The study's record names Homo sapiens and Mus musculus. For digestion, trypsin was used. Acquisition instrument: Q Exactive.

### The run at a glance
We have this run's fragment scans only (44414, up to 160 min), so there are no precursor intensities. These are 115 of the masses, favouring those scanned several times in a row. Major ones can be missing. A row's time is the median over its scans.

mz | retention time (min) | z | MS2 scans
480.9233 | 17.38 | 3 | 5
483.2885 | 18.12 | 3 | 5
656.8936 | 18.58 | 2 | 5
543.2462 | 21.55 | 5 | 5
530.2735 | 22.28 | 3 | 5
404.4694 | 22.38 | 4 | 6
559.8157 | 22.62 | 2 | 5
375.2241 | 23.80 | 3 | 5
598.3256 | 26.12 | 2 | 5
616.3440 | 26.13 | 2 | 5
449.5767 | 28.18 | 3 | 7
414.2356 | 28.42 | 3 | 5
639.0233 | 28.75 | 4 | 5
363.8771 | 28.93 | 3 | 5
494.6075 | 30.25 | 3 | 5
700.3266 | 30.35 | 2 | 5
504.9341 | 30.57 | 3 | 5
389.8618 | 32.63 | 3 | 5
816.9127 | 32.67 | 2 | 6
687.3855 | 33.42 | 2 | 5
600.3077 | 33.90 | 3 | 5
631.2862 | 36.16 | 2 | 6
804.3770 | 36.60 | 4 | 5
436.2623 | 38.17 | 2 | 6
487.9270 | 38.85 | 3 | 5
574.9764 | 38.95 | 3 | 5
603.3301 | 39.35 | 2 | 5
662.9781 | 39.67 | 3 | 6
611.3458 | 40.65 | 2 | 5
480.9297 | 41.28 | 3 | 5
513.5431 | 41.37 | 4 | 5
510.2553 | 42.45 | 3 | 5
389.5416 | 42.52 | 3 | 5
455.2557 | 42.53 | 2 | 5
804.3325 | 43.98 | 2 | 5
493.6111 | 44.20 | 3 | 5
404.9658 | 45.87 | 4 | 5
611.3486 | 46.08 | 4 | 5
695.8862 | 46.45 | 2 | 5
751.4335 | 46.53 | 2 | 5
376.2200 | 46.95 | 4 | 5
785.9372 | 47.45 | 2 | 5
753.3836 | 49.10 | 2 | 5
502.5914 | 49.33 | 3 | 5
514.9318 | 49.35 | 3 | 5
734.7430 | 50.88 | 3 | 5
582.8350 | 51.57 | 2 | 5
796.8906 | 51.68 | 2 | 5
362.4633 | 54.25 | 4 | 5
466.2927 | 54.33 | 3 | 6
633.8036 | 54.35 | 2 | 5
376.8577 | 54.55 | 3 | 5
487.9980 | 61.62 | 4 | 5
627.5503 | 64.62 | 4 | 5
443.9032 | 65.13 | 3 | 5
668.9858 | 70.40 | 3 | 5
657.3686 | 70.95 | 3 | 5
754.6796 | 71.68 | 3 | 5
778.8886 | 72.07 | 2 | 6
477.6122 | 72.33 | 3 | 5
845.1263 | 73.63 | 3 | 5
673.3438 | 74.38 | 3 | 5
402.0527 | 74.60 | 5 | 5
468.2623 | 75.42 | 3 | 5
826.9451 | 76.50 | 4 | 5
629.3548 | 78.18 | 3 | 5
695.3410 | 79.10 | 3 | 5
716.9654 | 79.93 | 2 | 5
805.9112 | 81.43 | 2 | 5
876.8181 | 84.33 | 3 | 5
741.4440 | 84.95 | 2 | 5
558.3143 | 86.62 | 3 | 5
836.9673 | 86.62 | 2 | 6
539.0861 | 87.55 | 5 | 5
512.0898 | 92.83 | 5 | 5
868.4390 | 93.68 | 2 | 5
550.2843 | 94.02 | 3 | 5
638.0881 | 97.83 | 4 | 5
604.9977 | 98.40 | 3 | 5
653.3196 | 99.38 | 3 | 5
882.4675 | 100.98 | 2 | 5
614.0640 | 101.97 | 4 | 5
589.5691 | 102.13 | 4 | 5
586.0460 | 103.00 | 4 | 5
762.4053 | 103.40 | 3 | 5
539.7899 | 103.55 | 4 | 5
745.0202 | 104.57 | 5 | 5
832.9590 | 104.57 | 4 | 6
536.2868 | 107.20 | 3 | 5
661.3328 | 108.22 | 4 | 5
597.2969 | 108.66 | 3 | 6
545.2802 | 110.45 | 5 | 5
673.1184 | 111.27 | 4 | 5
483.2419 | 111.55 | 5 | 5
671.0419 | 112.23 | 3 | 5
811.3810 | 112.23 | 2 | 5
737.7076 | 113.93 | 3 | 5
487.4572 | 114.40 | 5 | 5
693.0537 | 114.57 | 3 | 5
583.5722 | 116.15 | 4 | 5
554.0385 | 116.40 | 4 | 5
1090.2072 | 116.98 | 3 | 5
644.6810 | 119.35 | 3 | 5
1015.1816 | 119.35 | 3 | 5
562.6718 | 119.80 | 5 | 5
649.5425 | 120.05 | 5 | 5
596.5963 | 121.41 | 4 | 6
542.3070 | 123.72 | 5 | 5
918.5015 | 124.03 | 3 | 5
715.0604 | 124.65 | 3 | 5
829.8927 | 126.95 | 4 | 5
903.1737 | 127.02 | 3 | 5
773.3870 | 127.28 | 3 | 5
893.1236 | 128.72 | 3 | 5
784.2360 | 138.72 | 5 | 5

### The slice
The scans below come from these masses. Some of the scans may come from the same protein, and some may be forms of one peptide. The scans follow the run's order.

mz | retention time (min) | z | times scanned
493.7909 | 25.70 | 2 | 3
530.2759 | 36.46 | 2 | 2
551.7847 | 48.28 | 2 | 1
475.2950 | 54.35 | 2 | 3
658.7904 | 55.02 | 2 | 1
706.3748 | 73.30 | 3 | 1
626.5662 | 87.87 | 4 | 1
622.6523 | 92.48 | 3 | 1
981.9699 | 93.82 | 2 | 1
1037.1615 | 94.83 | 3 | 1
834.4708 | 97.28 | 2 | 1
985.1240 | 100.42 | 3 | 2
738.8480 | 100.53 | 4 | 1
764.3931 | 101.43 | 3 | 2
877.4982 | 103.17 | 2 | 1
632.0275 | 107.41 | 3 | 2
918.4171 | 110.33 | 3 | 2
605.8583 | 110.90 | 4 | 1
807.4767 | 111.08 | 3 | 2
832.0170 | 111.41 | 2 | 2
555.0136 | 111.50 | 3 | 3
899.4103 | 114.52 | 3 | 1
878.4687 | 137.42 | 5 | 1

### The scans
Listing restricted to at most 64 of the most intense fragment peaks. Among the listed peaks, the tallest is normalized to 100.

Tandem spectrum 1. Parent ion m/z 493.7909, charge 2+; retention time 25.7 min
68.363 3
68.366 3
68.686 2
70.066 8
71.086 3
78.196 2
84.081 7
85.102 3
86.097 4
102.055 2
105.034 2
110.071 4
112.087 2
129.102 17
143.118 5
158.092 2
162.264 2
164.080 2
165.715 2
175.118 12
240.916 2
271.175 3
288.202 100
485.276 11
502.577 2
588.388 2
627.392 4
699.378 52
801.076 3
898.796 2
Rank 1: no peptide assigned

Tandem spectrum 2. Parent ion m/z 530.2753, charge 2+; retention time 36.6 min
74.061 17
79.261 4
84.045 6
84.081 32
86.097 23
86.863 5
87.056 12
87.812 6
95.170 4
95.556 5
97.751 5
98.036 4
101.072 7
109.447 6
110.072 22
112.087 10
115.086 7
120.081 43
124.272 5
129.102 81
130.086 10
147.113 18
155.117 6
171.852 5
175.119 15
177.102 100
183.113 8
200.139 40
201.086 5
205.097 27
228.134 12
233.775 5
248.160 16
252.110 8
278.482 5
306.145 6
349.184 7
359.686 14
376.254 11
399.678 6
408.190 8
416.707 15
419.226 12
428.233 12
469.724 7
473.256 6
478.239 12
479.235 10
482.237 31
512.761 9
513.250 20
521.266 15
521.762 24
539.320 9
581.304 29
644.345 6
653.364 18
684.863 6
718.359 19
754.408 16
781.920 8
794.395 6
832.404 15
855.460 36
Rank 1: GFTTNYKTK (almost certain, 99%)
Protein: Mitochondrial tRNA methylthiotransferase CDK5RAP1 (CDK5RAP1, Q96SZ6)
Matched peaks:
- imm(T), 74.061
- imm(K-NH3), 84.081
- imm(N), 87.056
- imm(F), 120.081
- y1-H2O, 129.102
- y1-NH3, 130.086
- y1, 147.113
- a2, 177.102
- b2, 205.097
- y2, 248.160
- b3, 306.145
- y3, 376.254
- y7-H2O++, 419.226
- y7++, 428.233
- prec-H2O++, 521.266
- prec-NH3++, 521.762
- y4, 539.320
- y5, 653.364
- y6, 754.408
- b7-H2O, 794.395
- y7, 855.460

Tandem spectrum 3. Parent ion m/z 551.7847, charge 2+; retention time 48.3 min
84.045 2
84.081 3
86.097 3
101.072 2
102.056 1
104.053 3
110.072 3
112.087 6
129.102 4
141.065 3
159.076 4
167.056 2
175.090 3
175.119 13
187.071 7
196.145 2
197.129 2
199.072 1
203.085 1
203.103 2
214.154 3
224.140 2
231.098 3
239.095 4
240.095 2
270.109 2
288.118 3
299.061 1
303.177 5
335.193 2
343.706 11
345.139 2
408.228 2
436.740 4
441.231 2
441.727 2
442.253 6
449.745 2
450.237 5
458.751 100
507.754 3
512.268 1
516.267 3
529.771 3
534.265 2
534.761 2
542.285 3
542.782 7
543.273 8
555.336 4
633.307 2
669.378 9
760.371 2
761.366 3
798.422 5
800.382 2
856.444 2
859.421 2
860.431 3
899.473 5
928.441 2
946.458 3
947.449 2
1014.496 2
Rank 1: ASEDQLRQR (highly likely, 95%)
Protein: Dynein regulatory complex protein 12 (DRC12, Q494R4)
Matched peaks:
- imm(E-H2O), 84.045
- imm(L/I), 86.097
- imm(Q), 101.072
- imm(E), 102.056
- imm(R-NH3), 112.087
- b2-H2O, 141.065
- b2, 159.076
- y1, 175.119
- b3-H2O, 270.109
- b3, 288.118
- y2, 303.177
- y6++, 408.228
- y3-NH3, 442.253
- y8-NH3++, 507.754
- y8++, 516.267
- prec-H2O++, 542.782
- prec-NH3++, 543.273
- y4-NH3, 555.336
- y6-NH3, 798.422
- b7, 800.382
- b8, 928.441
- y8-NH3, 1014.496

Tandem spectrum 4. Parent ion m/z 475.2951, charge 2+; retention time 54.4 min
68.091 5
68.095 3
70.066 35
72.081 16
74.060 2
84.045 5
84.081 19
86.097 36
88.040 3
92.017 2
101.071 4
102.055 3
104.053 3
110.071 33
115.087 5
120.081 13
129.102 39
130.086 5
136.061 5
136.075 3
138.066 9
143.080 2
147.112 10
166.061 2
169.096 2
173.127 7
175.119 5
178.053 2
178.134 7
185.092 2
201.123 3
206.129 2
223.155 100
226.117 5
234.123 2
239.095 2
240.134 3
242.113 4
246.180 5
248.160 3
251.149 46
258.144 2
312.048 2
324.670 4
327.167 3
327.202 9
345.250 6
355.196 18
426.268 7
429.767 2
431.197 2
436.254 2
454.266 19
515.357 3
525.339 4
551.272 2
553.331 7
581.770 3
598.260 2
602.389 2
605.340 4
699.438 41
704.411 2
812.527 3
Rank 1: HIPSGIVVK (almost certain, 99%)
Protein: Mitochondrial translation release factor in rescue (MTRFR, Q9H3J6)
Matched peaks:
- imm(P), 70.066
- imm(V), 72.081
- imm(K-NH3), 84.081
- imm(L/I), 86.097
- imm(H), 110.071
- y1-H2O, 129.102
- y1-NH3, 130.086
- y1, 147.112
- int(PS), 185.092
- a2, 223.155
- int(SGI-H2O), 240.134
- int(PSG), 242.113
- y2, 246.180
- b2, 251.149
- int(SGI), 258.144
- y3, 345.250
- int(IPSG), 355.196
- int(PSGIV), 454.266
- y5, 515.357
- int(PSGIVV), 553.331
- y6, 602.389
- b6, 605.340
- y7, 699.438
- b7, 704.411
- y8, 812.527

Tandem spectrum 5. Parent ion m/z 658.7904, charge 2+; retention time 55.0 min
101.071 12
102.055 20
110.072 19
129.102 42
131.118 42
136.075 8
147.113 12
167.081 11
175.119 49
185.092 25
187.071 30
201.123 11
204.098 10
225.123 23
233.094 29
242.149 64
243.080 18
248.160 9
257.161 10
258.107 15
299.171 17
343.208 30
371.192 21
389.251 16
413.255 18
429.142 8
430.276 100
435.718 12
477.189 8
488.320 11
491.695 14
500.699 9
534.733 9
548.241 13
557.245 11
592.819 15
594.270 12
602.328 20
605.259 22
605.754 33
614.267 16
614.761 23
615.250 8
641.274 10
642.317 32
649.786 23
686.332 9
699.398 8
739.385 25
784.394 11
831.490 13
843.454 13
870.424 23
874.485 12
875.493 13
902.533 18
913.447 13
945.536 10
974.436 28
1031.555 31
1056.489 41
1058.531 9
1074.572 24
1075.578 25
Rank 1: EMGEMHRELNA (almost certain, 99%)
Protein: Epithelial cell adhesion molecule (EPCAM, P16422)
Matched peaks:
- a1, 102.055
- imm(H), 110.072
- y2-NH3, 187.071
- y2, 204.098
- a2, 233.094
- b2-H2O, 243.080
- y3-H2O, 299.171
- b4-H2O, 429.142
- y7++, 435.718
- b8-H2O++, 491.695
- b8++, 500.699
- b9-H2O++, 548.241
- b9++, 557.245
- y10++, 594.270
- y5, 602.328
- b10-H2O++, 605.259
- b10-NH3++, 605.754
- b10++, 614.267
- prec-H2O++, 649.786
- y6, 739.385
- y7, 870.424
- y9, 1056.489

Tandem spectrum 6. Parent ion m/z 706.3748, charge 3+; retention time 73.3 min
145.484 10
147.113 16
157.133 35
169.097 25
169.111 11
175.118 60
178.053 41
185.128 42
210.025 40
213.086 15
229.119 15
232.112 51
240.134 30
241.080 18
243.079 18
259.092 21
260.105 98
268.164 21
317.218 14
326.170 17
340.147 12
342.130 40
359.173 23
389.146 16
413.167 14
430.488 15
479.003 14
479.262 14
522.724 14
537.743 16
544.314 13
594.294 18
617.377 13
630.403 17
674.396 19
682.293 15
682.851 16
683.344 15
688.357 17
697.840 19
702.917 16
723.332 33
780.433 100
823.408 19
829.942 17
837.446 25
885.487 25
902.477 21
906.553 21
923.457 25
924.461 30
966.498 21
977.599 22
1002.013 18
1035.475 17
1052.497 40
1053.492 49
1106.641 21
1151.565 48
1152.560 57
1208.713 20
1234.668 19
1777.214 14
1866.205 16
Rank 1: LAEENPDLQEAYIAKQKR picked at isotope +1 (almost certain, 99%)
Protein: Ganglioside-induced differentiation-associated protein 1 (GDAP1, Q8TB36)
Matched peaks:
- a2, 157.133
- y1, 175.118
- b2, 185.128
- int(PDL), 326.170
- y5, 630.403
- y11++, 674.396
- y13++, 780.433
- y14++, 837.446
- y7, 906.553
- y16++, 966.498
- y8, 977.599
- y17++, 1002.013
- y9, 1106.641
- y10, 1234.668

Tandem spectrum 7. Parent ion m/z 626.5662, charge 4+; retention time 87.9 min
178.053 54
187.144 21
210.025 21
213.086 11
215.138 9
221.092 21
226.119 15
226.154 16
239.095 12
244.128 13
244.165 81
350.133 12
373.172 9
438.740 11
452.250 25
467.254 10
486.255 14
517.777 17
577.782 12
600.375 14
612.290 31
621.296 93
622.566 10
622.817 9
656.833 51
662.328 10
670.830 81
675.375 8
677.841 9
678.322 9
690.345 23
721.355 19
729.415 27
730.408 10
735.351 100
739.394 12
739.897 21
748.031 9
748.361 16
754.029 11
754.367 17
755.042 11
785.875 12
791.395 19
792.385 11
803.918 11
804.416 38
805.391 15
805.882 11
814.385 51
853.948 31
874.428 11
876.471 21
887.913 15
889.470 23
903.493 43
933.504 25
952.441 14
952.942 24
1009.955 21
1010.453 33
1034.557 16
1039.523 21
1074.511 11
Rank 1: DLRRDEQPSGSVETGFEDKIPK (highly likely, 90%)
Protein: Poly(A) RNA polymerase, mitochondrial (MTPAP, Q9NVV4)
Matched peaks:
- int(QP), 226.119
- y2-H2O, 226.154
- int(DK), 244.128
- y2, 244.165
- int(EDK), 373.172
- y7++, 438.740
- y8++, 467.254
- int(EDKI), 486.255
- y9++, 517.777
- b10++, 577.782
- y5, 600.375
- b11-H2O++, 612.290
- b11++, 621.296
- b12++, 670.830
- y6, 729.415
- b13++, 735.351
- b20+++, 754.029
- b20+++ isotope, 754.367
- b14++, 785.875
- b15-H2O++, 805.391
- b15-NH3++, 805.882
- b15++, 814.385
- y7, 876.471
- b16++, 887.913
- y8, 933.504
- b17++, 952.441
- b17++ isotope, 952.942
- b18++, 1009.955
- b18++ isotope, 1010.453
- y9, 1034.557

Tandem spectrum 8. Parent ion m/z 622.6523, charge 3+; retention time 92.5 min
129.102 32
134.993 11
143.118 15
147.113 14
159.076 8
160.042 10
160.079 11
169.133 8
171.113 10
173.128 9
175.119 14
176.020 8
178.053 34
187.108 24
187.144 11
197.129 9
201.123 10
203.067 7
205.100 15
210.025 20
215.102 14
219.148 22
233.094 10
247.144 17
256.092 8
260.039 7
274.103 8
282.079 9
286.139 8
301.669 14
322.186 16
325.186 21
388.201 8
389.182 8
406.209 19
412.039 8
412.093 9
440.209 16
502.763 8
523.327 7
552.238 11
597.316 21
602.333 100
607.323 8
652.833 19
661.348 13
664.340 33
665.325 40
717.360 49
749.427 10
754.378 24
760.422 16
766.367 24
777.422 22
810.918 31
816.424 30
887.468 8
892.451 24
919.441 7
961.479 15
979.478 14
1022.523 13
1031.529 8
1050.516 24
Rank 1: FRTTTGLDSAVDPVQMK (almost certain, 99%)
Protein: ATP-dependent zinc metalloprotease YME1L1 (YME1L1, Q96TA2)
Matched peaks:
- y1-H2O, 129.102
- y1, 147.113
- int(DSA-H2O), 256.092
- int(DSA), 274.103
- int(GLD), 286.139
- y5++, 301.669
- int(PVQ), 325.186
- b3-NH3, 388.201
- y3-NH3, 389.182
- y3, 406.209
- y5, 602.333
- b5, 607.323
- b6, 664.340
- y6, 717.360
- a7, 749.427
- b7, 777.422
- y7, 816.424
- y8, 887.468
- b8, 892.451
- b9-H2O, 961.479
- b9, 979.478
- a10, 1022.523
- b10, 1050.516

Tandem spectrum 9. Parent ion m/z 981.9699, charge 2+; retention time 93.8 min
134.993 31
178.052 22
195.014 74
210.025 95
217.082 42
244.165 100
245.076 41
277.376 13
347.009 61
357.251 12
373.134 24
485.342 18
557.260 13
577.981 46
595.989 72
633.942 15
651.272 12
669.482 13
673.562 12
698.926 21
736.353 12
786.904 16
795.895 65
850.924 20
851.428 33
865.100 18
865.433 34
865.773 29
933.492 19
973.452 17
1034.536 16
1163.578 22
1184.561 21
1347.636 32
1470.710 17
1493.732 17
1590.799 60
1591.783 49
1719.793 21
Compared with scan 7, the neutral mass is about 540.31 Da lighter. The peaks in common include scan 7's y2, y8 and y9.
Rank 1: DEQPSGSVETGFEDKIPK (almost certain, 99%)
Protein: Poly(A) RNA polymerase, mitochondrial (MTPAP, Q9NVV4)
Matched peaks:
- a2, 217.082
- y2, 244.165
- b2, 245.076
- y3, 357.251
- b3, 373.134
- y4, 485.342
- y15-H2O++, 786.904
- y15++, 795.895
- y16-H2O++, 850.924
- y16-NH3++, 851.428
- y8, 933.492
- prec-NH3++, 973.452
- y9, 1034.536
- y10, 1163.578
- y14, 1493.732
- y15, 1590.799
- b16, 1719.793

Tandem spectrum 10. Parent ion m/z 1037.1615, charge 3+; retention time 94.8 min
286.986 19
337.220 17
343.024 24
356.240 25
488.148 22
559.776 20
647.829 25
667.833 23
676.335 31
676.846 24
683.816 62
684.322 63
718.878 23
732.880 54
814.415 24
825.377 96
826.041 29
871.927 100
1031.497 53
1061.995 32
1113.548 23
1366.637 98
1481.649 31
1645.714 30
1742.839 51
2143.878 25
Rank 1: RAKPEGALQNNDGLYDPDC(cam)DESGLFKAK picked at isotope +1 (about even, 60%)
Protein: Epithelial cell adhesion molecule (EPCAM, P16422), if the peptide is right
Matched peaks:
- b3, 356.240
- b12++, 647.829
- b13-NH3++, 667.833
- b13++, 676.335
- y12++, 683.816
- y12++ isotope, 684.322
- b14++, 732.880
- b15++, 814.415
- b16++, 871.927
- y12, 1366.637
- y13, 1481.649
- b16, 1742.839

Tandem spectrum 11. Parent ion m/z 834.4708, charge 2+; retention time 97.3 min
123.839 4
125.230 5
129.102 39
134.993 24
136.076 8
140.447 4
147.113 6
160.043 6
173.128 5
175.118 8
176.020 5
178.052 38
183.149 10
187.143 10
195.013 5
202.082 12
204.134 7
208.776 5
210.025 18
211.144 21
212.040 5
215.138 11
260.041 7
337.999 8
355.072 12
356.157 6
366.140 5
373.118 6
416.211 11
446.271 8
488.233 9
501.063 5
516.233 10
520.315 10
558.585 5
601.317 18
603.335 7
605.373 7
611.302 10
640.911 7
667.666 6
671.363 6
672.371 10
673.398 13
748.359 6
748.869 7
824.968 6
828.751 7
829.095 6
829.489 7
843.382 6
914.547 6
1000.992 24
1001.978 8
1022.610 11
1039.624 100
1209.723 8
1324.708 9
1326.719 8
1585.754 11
Rank 1: LTEDGLPLGVNLGKNK (almost certain, 99%)
Protein: Dihydroorotate dehydrogenase (quinone), mitochondrial (DHODH, Q02127)
Matched peaks:
- y1-H2O, 129.102
- y1, 147.113
- a2, 187.143
- b2, 215.138
- y4, 446.271
- a5, 488.233
- b5, 516.233
- y10++, 520.315
- y12++, 605.373
- b6-H2O, 611.302
- y6, 673.398
- y8, 829.489
- y10, 1039.624
- y12, 1209.723

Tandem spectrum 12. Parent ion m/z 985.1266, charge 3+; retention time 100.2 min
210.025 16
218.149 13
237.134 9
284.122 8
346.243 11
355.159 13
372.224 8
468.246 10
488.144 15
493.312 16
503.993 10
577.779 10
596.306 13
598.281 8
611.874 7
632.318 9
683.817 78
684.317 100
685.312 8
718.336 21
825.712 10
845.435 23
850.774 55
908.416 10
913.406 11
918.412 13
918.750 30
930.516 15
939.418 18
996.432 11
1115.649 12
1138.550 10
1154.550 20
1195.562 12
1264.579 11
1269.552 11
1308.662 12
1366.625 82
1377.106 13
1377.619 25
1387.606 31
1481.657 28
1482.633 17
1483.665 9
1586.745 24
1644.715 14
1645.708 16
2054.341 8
Rank 1: AKPEGALQNNDGLYDPDC(cam)DESGLFKAK picked at isotope +1 (highly likely, 90%)
Protein: Epithelial cell adhesion molecule (EPCAM, P16422)
Matched peaks:
- y2, 218.149
- int(PEG), 284.122
- y3, 346.243
- int(PEGA), 355.159
- int(PEGAL), 468.246
- int(DPDC(cam)), 488.144
- y4, 493.312
- y10++, 577.779
- int(PEGALQ), 596.306
- b12++, 598.281
- y12++, 683.817
- y12++ isotope, 684.317
- y25+++, 918.412
- y25+++ isotope, 918.750
- b11, 1138.550
- y10, 1154.550
- b12, 1195.562
- b13, 1308.662
- y12, 1366.625
- y25++, 1377.106
- y25++ isotope, 1377.619
- y13, 1481.657
- b15, 1586.745
- y14, 1644.715
- y14 isotope, 1645.708

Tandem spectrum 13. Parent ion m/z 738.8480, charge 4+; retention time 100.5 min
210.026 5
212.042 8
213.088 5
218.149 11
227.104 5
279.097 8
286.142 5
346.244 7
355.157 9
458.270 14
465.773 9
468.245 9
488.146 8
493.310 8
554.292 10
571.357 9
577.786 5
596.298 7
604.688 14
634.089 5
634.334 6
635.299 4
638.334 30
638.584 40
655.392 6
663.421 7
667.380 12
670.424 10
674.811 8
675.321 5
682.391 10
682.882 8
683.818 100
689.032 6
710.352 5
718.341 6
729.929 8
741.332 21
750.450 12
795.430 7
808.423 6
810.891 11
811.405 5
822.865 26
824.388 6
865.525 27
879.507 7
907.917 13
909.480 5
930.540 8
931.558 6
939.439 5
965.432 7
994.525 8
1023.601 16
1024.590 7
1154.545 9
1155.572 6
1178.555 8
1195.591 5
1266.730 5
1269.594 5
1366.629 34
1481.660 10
Rank 1: AKPEGALQNNDGLYDPDC(cam)DESGLFKAK (almost certain, 99%)
Protein: Epithelial cell adhesion molecule (EPCAM, P16422)
Matched peaks:
- int(DP), 213.088
- y2, 218.149
- int(PE), 227.104
- int(YD), 279.097
- int(DGL), 286.142
- y3, 346.244
- int(PEGAL), 468.245
- int(DPDC(cam)), 488.146
- y4, 493.310
- b6, 554.292
- y10++, 577.786
- y11++, 635.299
- y6, 663.421
- b7, 667.380
- y12-H2O++, 674.811
- y12++, 683.818
- y13++, 741.332
- y7, 750.450
- b8, 795.430
- y14++, 822.865
- y8, 879.507
- y16++, 907.917
- b9, 909.480
- y17++, 965.432
- y9, 994.525
- y10, 1154.545
- b12-NH3, 1178.555
- b12, 1195.591
- y11, 1269.594
- y12, 1366.629
- y13, 1481.660

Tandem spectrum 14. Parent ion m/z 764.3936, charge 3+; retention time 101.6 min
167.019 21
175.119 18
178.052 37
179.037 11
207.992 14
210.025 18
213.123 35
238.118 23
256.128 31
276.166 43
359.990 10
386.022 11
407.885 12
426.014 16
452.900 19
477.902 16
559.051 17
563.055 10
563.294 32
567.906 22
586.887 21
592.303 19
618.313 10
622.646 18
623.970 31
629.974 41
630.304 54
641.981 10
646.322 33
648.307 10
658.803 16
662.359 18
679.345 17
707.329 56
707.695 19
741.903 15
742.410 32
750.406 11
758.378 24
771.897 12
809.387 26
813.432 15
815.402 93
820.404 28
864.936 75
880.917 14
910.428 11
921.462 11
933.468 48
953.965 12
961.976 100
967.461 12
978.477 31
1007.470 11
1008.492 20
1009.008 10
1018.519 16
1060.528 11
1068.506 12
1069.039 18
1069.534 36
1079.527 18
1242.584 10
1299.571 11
Rank 1: GPTLGHVSLLPENDRWNETR (highly likely, 90%)
Protein: ATP-dependent zinc metalloprotease YME1L1 (YME1L1, Q96TA2)
Matched peaks:
- y1, 175.119
- b3-H2O, 238.118
- b3, 256.128
- y2, 276.166
- b6, 563.294
- y10++, 658.803
- b7, 662.359
- y17+++, 679.345
- prec-H2O+++, 758.378
- y13++, 815.402
- y14++, 864.936
- y15++, 933.468
- y16++, 961.976
- b18++, 1008.492
- y17++, 1018.519
- y18-NH3++, 1060.528
- y18++, 1069.039
- y18++ isotope, 1069.534
- y10-NH3, 1299.571

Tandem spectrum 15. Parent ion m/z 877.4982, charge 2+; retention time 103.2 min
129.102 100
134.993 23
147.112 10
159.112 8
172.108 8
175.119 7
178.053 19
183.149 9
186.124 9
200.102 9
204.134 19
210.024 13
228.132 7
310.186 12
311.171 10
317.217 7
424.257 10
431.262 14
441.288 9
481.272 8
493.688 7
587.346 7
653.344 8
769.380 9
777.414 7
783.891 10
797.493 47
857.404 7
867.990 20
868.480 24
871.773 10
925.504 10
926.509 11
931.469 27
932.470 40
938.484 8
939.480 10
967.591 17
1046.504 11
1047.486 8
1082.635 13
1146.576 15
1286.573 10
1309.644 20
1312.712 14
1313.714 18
Rank 1: QAKLTEDGLPLGVNLGK picked at isotope +1 (almost certain, 99%)
Protein: Dihydroorotate dehydrogenase (quinone), mitochondrial (DHODH, Q02127)
Matched peaks:
- y1-H2O, 129.102
- y1, 147.112
- a2, 172.108
- y2-H2O, 186.124
- b2, 200.102
- y2, 204.134
- int(NL), 228.132
- b3-H2O, 310.186
- b3-NH3, 311.171
- y3, 317.217
- b4-NH3, 424.257
- y4, 431.262
- b4, 441.288
- y6, 587.346
- b13-NH3++, 653.344
- b7-NH3, 769.380
- y8, 797.493
- prec-H2O++, 867.990
- prec-NH3++, 868.480
- b9-H2O, 938.484
- b9-NH3, 939.480
- y10, 967.591
- y11, 1082.635
- y13, 1312.712
- y13 isotope, 1313.714

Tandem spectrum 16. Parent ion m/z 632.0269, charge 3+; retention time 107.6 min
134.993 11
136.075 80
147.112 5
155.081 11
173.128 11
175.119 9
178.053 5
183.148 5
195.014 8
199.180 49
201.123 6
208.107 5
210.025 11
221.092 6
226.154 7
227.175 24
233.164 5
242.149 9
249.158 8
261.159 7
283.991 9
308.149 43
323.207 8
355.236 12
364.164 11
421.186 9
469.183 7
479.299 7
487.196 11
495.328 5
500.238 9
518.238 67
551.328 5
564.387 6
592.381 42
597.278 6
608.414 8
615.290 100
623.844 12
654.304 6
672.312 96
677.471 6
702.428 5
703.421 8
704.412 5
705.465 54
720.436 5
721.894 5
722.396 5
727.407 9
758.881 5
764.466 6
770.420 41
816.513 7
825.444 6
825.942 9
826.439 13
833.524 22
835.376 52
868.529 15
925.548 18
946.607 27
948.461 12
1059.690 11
Rank 1: LLQPPKGVLLYGPPGC(cam)GK (almost certain, 99%)
Protein: Outer mitochondrial transmembrane helix translocase (ATAD1, Q8NBU5)
Matched peaks:
- imm(Y), 136.075
- y1, 147.112
- int(GP), 155.081
- a2, 199.180
- int(YG), 221.092
- int(PK), 226.154
- b2, 227.175
- int(LQ), 242.149
- y6++, 308.149
- int(PPK), 323.207
- b3, 355.236
- y3, 364.164
- y4, 421.186
- int(PPGC(cam)G), 469.183
- int(PPKGV), 479.299
- int(PKGVL), 495.328
- y5, 518.238
- int(PPKGVL), 592.381
- int(PKGVLL), 608.414
- y6, 615.290
- y7, 672.312
- y14++, 721.894
- y14++ isotope, 722.396
- y15++, 770.420
- y16-NH3++, 825.942
- y16-NH3++ isotope, 826.439
- b8, 833.524
- y8, 835.376
- b9, 946.607
- y9, 948.461
- b10, 1059.690

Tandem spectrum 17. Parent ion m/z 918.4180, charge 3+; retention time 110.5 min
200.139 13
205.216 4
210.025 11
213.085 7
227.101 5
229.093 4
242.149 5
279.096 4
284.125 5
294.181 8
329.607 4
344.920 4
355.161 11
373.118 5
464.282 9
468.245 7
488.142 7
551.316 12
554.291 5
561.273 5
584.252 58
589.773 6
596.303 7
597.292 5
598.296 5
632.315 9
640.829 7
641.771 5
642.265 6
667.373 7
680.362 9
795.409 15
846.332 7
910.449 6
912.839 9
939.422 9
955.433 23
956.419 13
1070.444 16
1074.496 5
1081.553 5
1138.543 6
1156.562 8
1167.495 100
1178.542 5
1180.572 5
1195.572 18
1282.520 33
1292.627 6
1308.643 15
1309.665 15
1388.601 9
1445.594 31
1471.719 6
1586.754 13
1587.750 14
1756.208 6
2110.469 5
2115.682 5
Compared with scan 13, the neutral mass is about 199.13 Da lighter. Recurring here: scan 13's b6, b7 and b12. Shifted by that mass: scan 13's y4 to 294.181 (y2 here), y6 to 464.282 (y4 here), y7 to 551.316 (y5 here), y8 to 680.362 (y6 here), y10 to 955.433 (y8 here).
Rank 1: AKPEGALQNNDGLYDPDC(cam)DESGLFK (almost certain, 99%)
Protein: Epithelial cell adhesion molecule (EPCAM, P16422)
Matched peaks:
- b2, 200.139
- int(DP), 213.085
- int(PE), 227.101
- int(NN), 229.093
- int(LQ), 242.149
- int(YD), 279.096
- int(PEG), 284.125
- y2, 294.181
- int(PEGA), 355.161
- int(PDC(cam)), 373.118
- y4, 464.282
- int(PEGAL), 468.245
- int(DPDC(cam)), 488.142
- y5, 551.316
- b6, 554.291
- b11-NH3++, 561.273
- y10++, 584.252
- b12-NH3++, 589.773
- int(PEGALQ), 596.303
- b12++, 598.296
- y11++, 641.771
- b7, 667.373
- y6, 680.362
- y8, 955.433
- y9, 1070.444
- b11, 1138.543
- y10, 1167.495
- b12-NH3, 1178.542
- b12, 1195.572
- y11, 1282.520
- b13, 1308.643
- y12, 1445.594
- b14, 1471.719
- b15, 1586.754
- b15 isotope, 1587.750

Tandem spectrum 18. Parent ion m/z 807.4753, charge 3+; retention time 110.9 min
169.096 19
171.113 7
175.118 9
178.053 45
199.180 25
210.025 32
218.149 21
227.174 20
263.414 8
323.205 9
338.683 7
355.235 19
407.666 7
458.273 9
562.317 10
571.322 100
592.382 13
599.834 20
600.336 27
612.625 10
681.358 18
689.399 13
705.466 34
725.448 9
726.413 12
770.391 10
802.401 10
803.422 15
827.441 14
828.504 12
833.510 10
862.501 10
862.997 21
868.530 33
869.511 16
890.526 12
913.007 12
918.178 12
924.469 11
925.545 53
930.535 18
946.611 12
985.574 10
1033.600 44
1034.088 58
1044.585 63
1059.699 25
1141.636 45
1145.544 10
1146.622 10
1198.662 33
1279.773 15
Relative to scan 16, the neutral mass is about 526.35 Da heavier. The peaks in common include scan 16's b2, b3, b8, b9 and b10. Shifted by that mass, divided by the ion's charge: scan 16's y3 to 890.526 (y8 here), y5 to 1044.585 (y10 here), y6 to 1141.636 (y11 here), y6++ to 571.322 (y11++ here), y7 to 1198.662 (y12 here).
Rank 1: LLQPPKGVLLYGPPGC(cam)GKTLIAK (highly likely, 90%)
Protein: Outer mitochondrial transmembrane helix translocase (ATAD1, Q8NBU5)
Matched peaks:
- a2, 199.180
- y2, 218.149
- b2, 227.174
- int(PPK), 323.205
- b3, 355.235
- y11-H2O++, 562.317
- y11++, 571.322
- int(PPKGVL), 592.382
- y12++, 599.834
- y12++ isotope, 600.336
- y13++, 681.358
- y20+++, 689.399
- b8, 833.510
- y8, 890.526
- b9, 946.611
- y20++, 1033.600
- y10, 1044.585
- b10, 1059.699
- y11, 1141.636
- y12, 1198.662
- b12, 1279.773

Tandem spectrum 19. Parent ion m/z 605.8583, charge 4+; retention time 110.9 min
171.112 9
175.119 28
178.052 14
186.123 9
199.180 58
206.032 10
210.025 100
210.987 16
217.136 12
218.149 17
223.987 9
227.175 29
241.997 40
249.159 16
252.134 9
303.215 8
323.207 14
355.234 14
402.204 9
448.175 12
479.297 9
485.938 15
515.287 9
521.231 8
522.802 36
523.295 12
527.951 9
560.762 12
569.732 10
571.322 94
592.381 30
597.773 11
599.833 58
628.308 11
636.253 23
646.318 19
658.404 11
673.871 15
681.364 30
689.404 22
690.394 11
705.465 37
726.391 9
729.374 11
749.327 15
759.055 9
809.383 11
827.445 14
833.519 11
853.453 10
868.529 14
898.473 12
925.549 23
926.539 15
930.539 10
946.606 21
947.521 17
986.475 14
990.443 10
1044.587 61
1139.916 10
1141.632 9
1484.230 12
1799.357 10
Same neutral mass as scan 18, in a different charge state and at about the same time. Recurring here: that scan's b9, y2, y10, y11, y11++, y12++, y13++ and y20+++.
Rank 1: LLQPPKGVLLYGPPGC(cam)GKTLIAK (highly likely, 90%)
Protein: Outer mitochondrial transmembrane helix translocase (ATAD1, Q8NBU5)
Matched peaks:
- a2, 199.180
- y2, 218.149
- b2, 227.175
- int(GPP), 252.134
- int(PPK), 323.207
- b3, 355.234
- int(PPKGV), 479.297
- y10++, 522.802
- y11++, 571.322
- int(PPKGVL), 592.381
- y12++, 599.833
- y13++, 681.364
- y20+++, 689.404
- b8, 833.519
- b9, 946.606
- y9, 947.521
- y10, 1044.587
- y11, 1141.632
Apparently also in the isolation window: KGTDIMYTGTLDC(cam)WR (3+), giving y1 175.119, b2 186.123, y3 521.231, y4 636.253, b6 646.318, b7 809.383

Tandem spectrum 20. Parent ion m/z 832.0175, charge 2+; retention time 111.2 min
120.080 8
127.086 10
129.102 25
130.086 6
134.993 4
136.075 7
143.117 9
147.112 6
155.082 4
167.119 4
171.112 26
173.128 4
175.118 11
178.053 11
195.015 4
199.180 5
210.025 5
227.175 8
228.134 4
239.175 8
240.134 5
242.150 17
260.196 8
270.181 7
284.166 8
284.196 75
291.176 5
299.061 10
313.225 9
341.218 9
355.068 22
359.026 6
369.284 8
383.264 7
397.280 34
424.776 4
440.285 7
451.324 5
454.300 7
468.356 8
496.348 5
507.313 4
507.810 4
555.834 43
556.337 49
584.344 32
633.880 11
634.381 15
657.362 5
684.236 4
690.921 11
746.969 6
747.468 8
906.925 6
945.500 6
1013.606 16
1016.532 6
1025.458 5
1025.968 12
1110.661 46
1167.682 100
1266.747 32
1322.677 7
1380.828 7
Rank 1: GILLVGPPGTGKTLLAR (almost certain, 99%)
Protein: ATP-dependent zinc metalloprotease YME1L1 (YME1L1, Q96TA2)
Matched peaks:
- int(GP-CO), 127.086
- a2, 143.117
- int(GP), 155.082
- b2, 171.112
- y1, 175.118
- int(IL-CO), 199.180
- int(IL), 227.175
- int(LVG), 270.181
- b3, 284.196
- a4, 369.284
- int(LLVG), 383.264
- b4, 397.280
- a5, 468.356
- b5, 496.348
- y11++, 555.834
- y11++ isotope, 556.337
- y12++, 584.344
- y13++, 633.880
- y13++ isotope, 634.381
- b8, 747.468
- y10, 1013.606
- y11, 1110.661
- y12, 1167.682
- y13, 1266.747

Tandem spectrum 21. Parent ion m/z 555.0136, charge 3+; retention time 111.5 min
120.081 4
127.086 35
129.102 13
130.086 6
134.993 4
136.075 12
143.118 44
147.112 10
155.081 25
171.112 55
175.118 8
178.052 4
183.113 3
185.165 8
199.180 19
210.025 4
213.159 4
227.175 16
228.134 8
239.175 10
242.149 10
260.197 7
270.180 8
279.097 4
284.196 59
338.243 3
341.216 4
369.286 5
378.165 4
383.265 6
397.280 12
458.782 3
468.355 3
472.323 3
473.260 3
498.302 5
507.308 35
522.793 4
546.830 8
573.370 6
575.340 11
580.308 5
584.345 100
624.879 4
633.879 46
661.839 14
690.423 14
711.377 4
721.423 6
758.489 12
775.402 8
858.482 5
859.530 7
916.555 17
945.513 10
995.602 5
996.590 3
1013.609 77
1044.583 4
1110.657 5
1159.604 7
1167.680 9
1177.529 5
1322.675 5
Same neutral mass as scan 20, in a different charge state and at about the same time. The peaks in common include scan 20's b3, b4, y1, y10, y11, y12, y12++ and y13++.
Rank 1: GILLVGPPGTGKTLLAR (almost certain, 99%)
Protein: ATP-dependent zinc metalloprotease YME1L1 (YME1L1, Q96TA2)
Matched peaks:
- int(GP-CO), 127.086
- a2, 143.118
- int(GP), 155.081
- b2, 171.112
- y1, 175.118
- int(LV-CO), 185.165
- int(IL-CO), 199.180
- int(LV), 213.159
- int(IL), 227.175
- int(LVG), 270.180
- b3, 284.196
- a4, 369.286
- int(LLVG), 383.265
- b4, 397.280
- y9++, 458.782
- y4, 472.323
- y10-H2O++, 498.302
- y10++, 507.308
- y11-H2O++, 546.830
- y5, 573.370
- y12-H2O++, 575.340
- y12++, 584.345
- y13-H2O++, 624.879
- y13++, 633.879
- y14++, 690.423
- y7, 758.489
- y8, 859.530
- y9, 916.555
- y10-H2O, 995.602
- y10-NH3, 996.590
- y10, 1013.609
- y11, 1110.657
- y12, 1167.680

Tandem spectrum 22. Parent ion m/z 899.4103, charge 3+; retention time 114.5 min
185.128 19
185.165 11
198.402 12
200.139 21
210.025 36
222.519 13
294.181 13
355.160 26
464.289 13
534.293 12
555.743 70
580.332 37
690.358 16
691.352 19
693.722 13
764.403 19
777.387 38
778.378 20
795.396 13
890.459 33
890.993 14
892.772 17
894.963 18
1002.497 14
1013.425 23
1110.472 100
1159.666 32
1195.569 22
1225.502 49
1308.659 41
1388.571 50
Compared with scan 17, this peptide measures about 57.02 Da lighter. The peaks in common include scan 17's b2, b12, b13, y2 and y4. Shifted by that mass, divided by the ion's charge: scan 17's y9 to 1013.425, y10 to 1110.472, y10++ to 555.743, y11 to 1225.502, y12 to 1388.571.
Rank 1: AKPEGALQNNDGLYDPDCDESGLFK (highly likely, 90%)
Protein: Epithelial cell adhesion molecule (EPCAM, P16422)
Matched peaks:
- int(AL), 185.128
- b2, 200.139
- y2, 294.181
- int(PEGA), 355.160
- y4, 464.289
- y5-NH3, 534.293
- y10++, 555.743
- y7-H2O, 777.387
- y7, 795.396
- y9, 1013.425
- y10, 1110.472
- b12, 1195.569
- y11, 1225.502
- b13, 1308.659
- y12, 1388.571

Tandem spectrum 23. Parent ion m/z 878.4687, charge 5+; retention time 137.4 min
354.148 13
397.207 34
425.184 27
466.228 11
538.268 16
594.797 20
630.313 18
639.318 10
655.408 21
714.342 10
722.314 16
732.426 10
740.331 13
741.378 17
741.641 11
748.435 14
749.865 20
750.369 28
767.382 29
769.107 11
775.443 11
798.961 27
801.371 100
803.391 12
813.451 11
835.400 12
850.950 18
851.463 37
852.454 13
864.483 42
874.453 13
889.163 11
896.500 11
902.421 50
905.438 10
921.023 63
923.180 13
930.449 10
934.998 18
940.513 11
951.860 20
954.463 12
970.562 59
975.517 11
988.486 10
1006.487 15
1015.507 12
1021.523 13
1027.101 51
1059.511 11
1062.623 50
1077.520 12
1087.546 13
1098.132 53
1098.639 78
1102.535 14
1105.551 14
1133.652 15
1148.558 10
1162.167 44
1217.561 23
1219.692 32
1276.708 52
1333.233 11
Rank 1: not identified

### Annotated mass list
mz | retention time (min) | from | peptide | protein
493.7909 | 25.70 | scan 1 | unlabelled | -
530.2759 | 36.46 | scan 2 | GFTTNYKTK | CDK5RAP1
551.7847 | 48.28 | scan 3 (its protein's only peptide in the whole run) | ASEDQLRQR | DRC12 (rests on one peptide)
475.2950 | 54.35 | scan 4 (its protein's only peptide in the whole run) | HIPSGIVVK | MTRFR (rests on one peptide)
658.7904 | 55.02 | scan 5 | EMGEMHRELNA | EPCAM
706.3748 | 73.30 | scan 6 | LAEENPDLQEAYIAKQKR picked at isotope +1 | GDAP1
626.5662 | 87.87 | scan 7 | DLRRDEQPSGSVETGFEDKIPK | MTPAP
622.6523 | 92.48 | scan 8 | FRTTTGLDSAVDPVQMK | YME1L1
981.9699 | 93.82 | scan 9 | DEQPSGSVETGFEDKIPK | MTPAP
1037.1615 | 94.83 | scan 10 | RAKPEGALQNNDGLYDPDC(cam)DESGLFKAK picked at isotope +1 (uncertain) | EPCAM, if the peptide is right
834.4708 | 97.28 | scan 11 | LTEDGLPLGVNLGKNK | DHODH
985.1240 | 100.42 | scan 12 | AKPEGALQNNDGLYDPDC(cam)DESGLFKAK picked at isotope +1 | EPCAM
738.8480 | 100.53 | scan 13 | AKPEGALQNNDGLYDPDC(cam)DESGLFKAK | EPCAM
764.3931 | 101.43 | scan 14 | GPTLGHVSLLPENDRWNETR | YME1L1
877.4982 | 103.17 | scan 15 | QAKLTEDGLPLGVNLGK picked at isotope +1 | DHODH
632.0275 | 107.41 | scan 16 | LLQPPKGVLLYGPPGC(cam)GK | ATAD1
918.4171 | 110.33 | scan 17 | AKPEGALQNNDGLYDPDC(cam)DESGLFK | EPCAM
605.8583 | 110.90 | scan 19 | LLQPPKGVLLYGPPGC(cam)GKTLIAK | ATAD1
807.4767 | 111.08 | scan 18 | LLQPPKGVLLYGPPGC(cam)GKTLIAK | ATAD1
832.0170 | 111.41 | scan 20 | GILLVGPPGTGKTLLAR | YME1L1
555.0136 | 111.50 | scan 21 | GILLVGPPGTGKTLLAR | YME1L1
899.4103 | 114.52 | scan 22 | AKPEGALQNNDGLYDPDCDESGLFK | EPCAM
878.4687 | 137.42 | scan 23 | unlabelled | -

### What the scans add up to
- Scans 5, 12, 13, 17 and 22: 3 peptides of Epithelial cell adhesion molecule (EPCAM, P16422). These scans cover residues 82-108 and 304-314 of its 314 residues. Scan 10 may belong here too.
- Scans 7 and 9: 2 peptides of Poly(A) RNA polymerase, mitochondrial (MTPAP, Q9NVV4). These scans cover residues 39-60 of its 582 residues.
- Scans 8, 14, 20 and 21: 3 peptides of ATP-dependent zinc metalloprotease YME1L1 (YME1L1, Q96TA2). These scans cover residues 318-334, 374-390 and 625-644 of its 773 residues.
- Scans 11 and 15: 2 peptides of Dihydroorotate dehydrogenase (quinone), mitochondrial (DHODH, Q02127). These scans cover residues 167-185 of its 395 residues.
- Scans 16, 18 and 19: 2 peptides of Outer mitochondrial transmembrane helix translocase (ATAD1, Q8NBU5). These scans cover residues 122-144 of its 361 residues.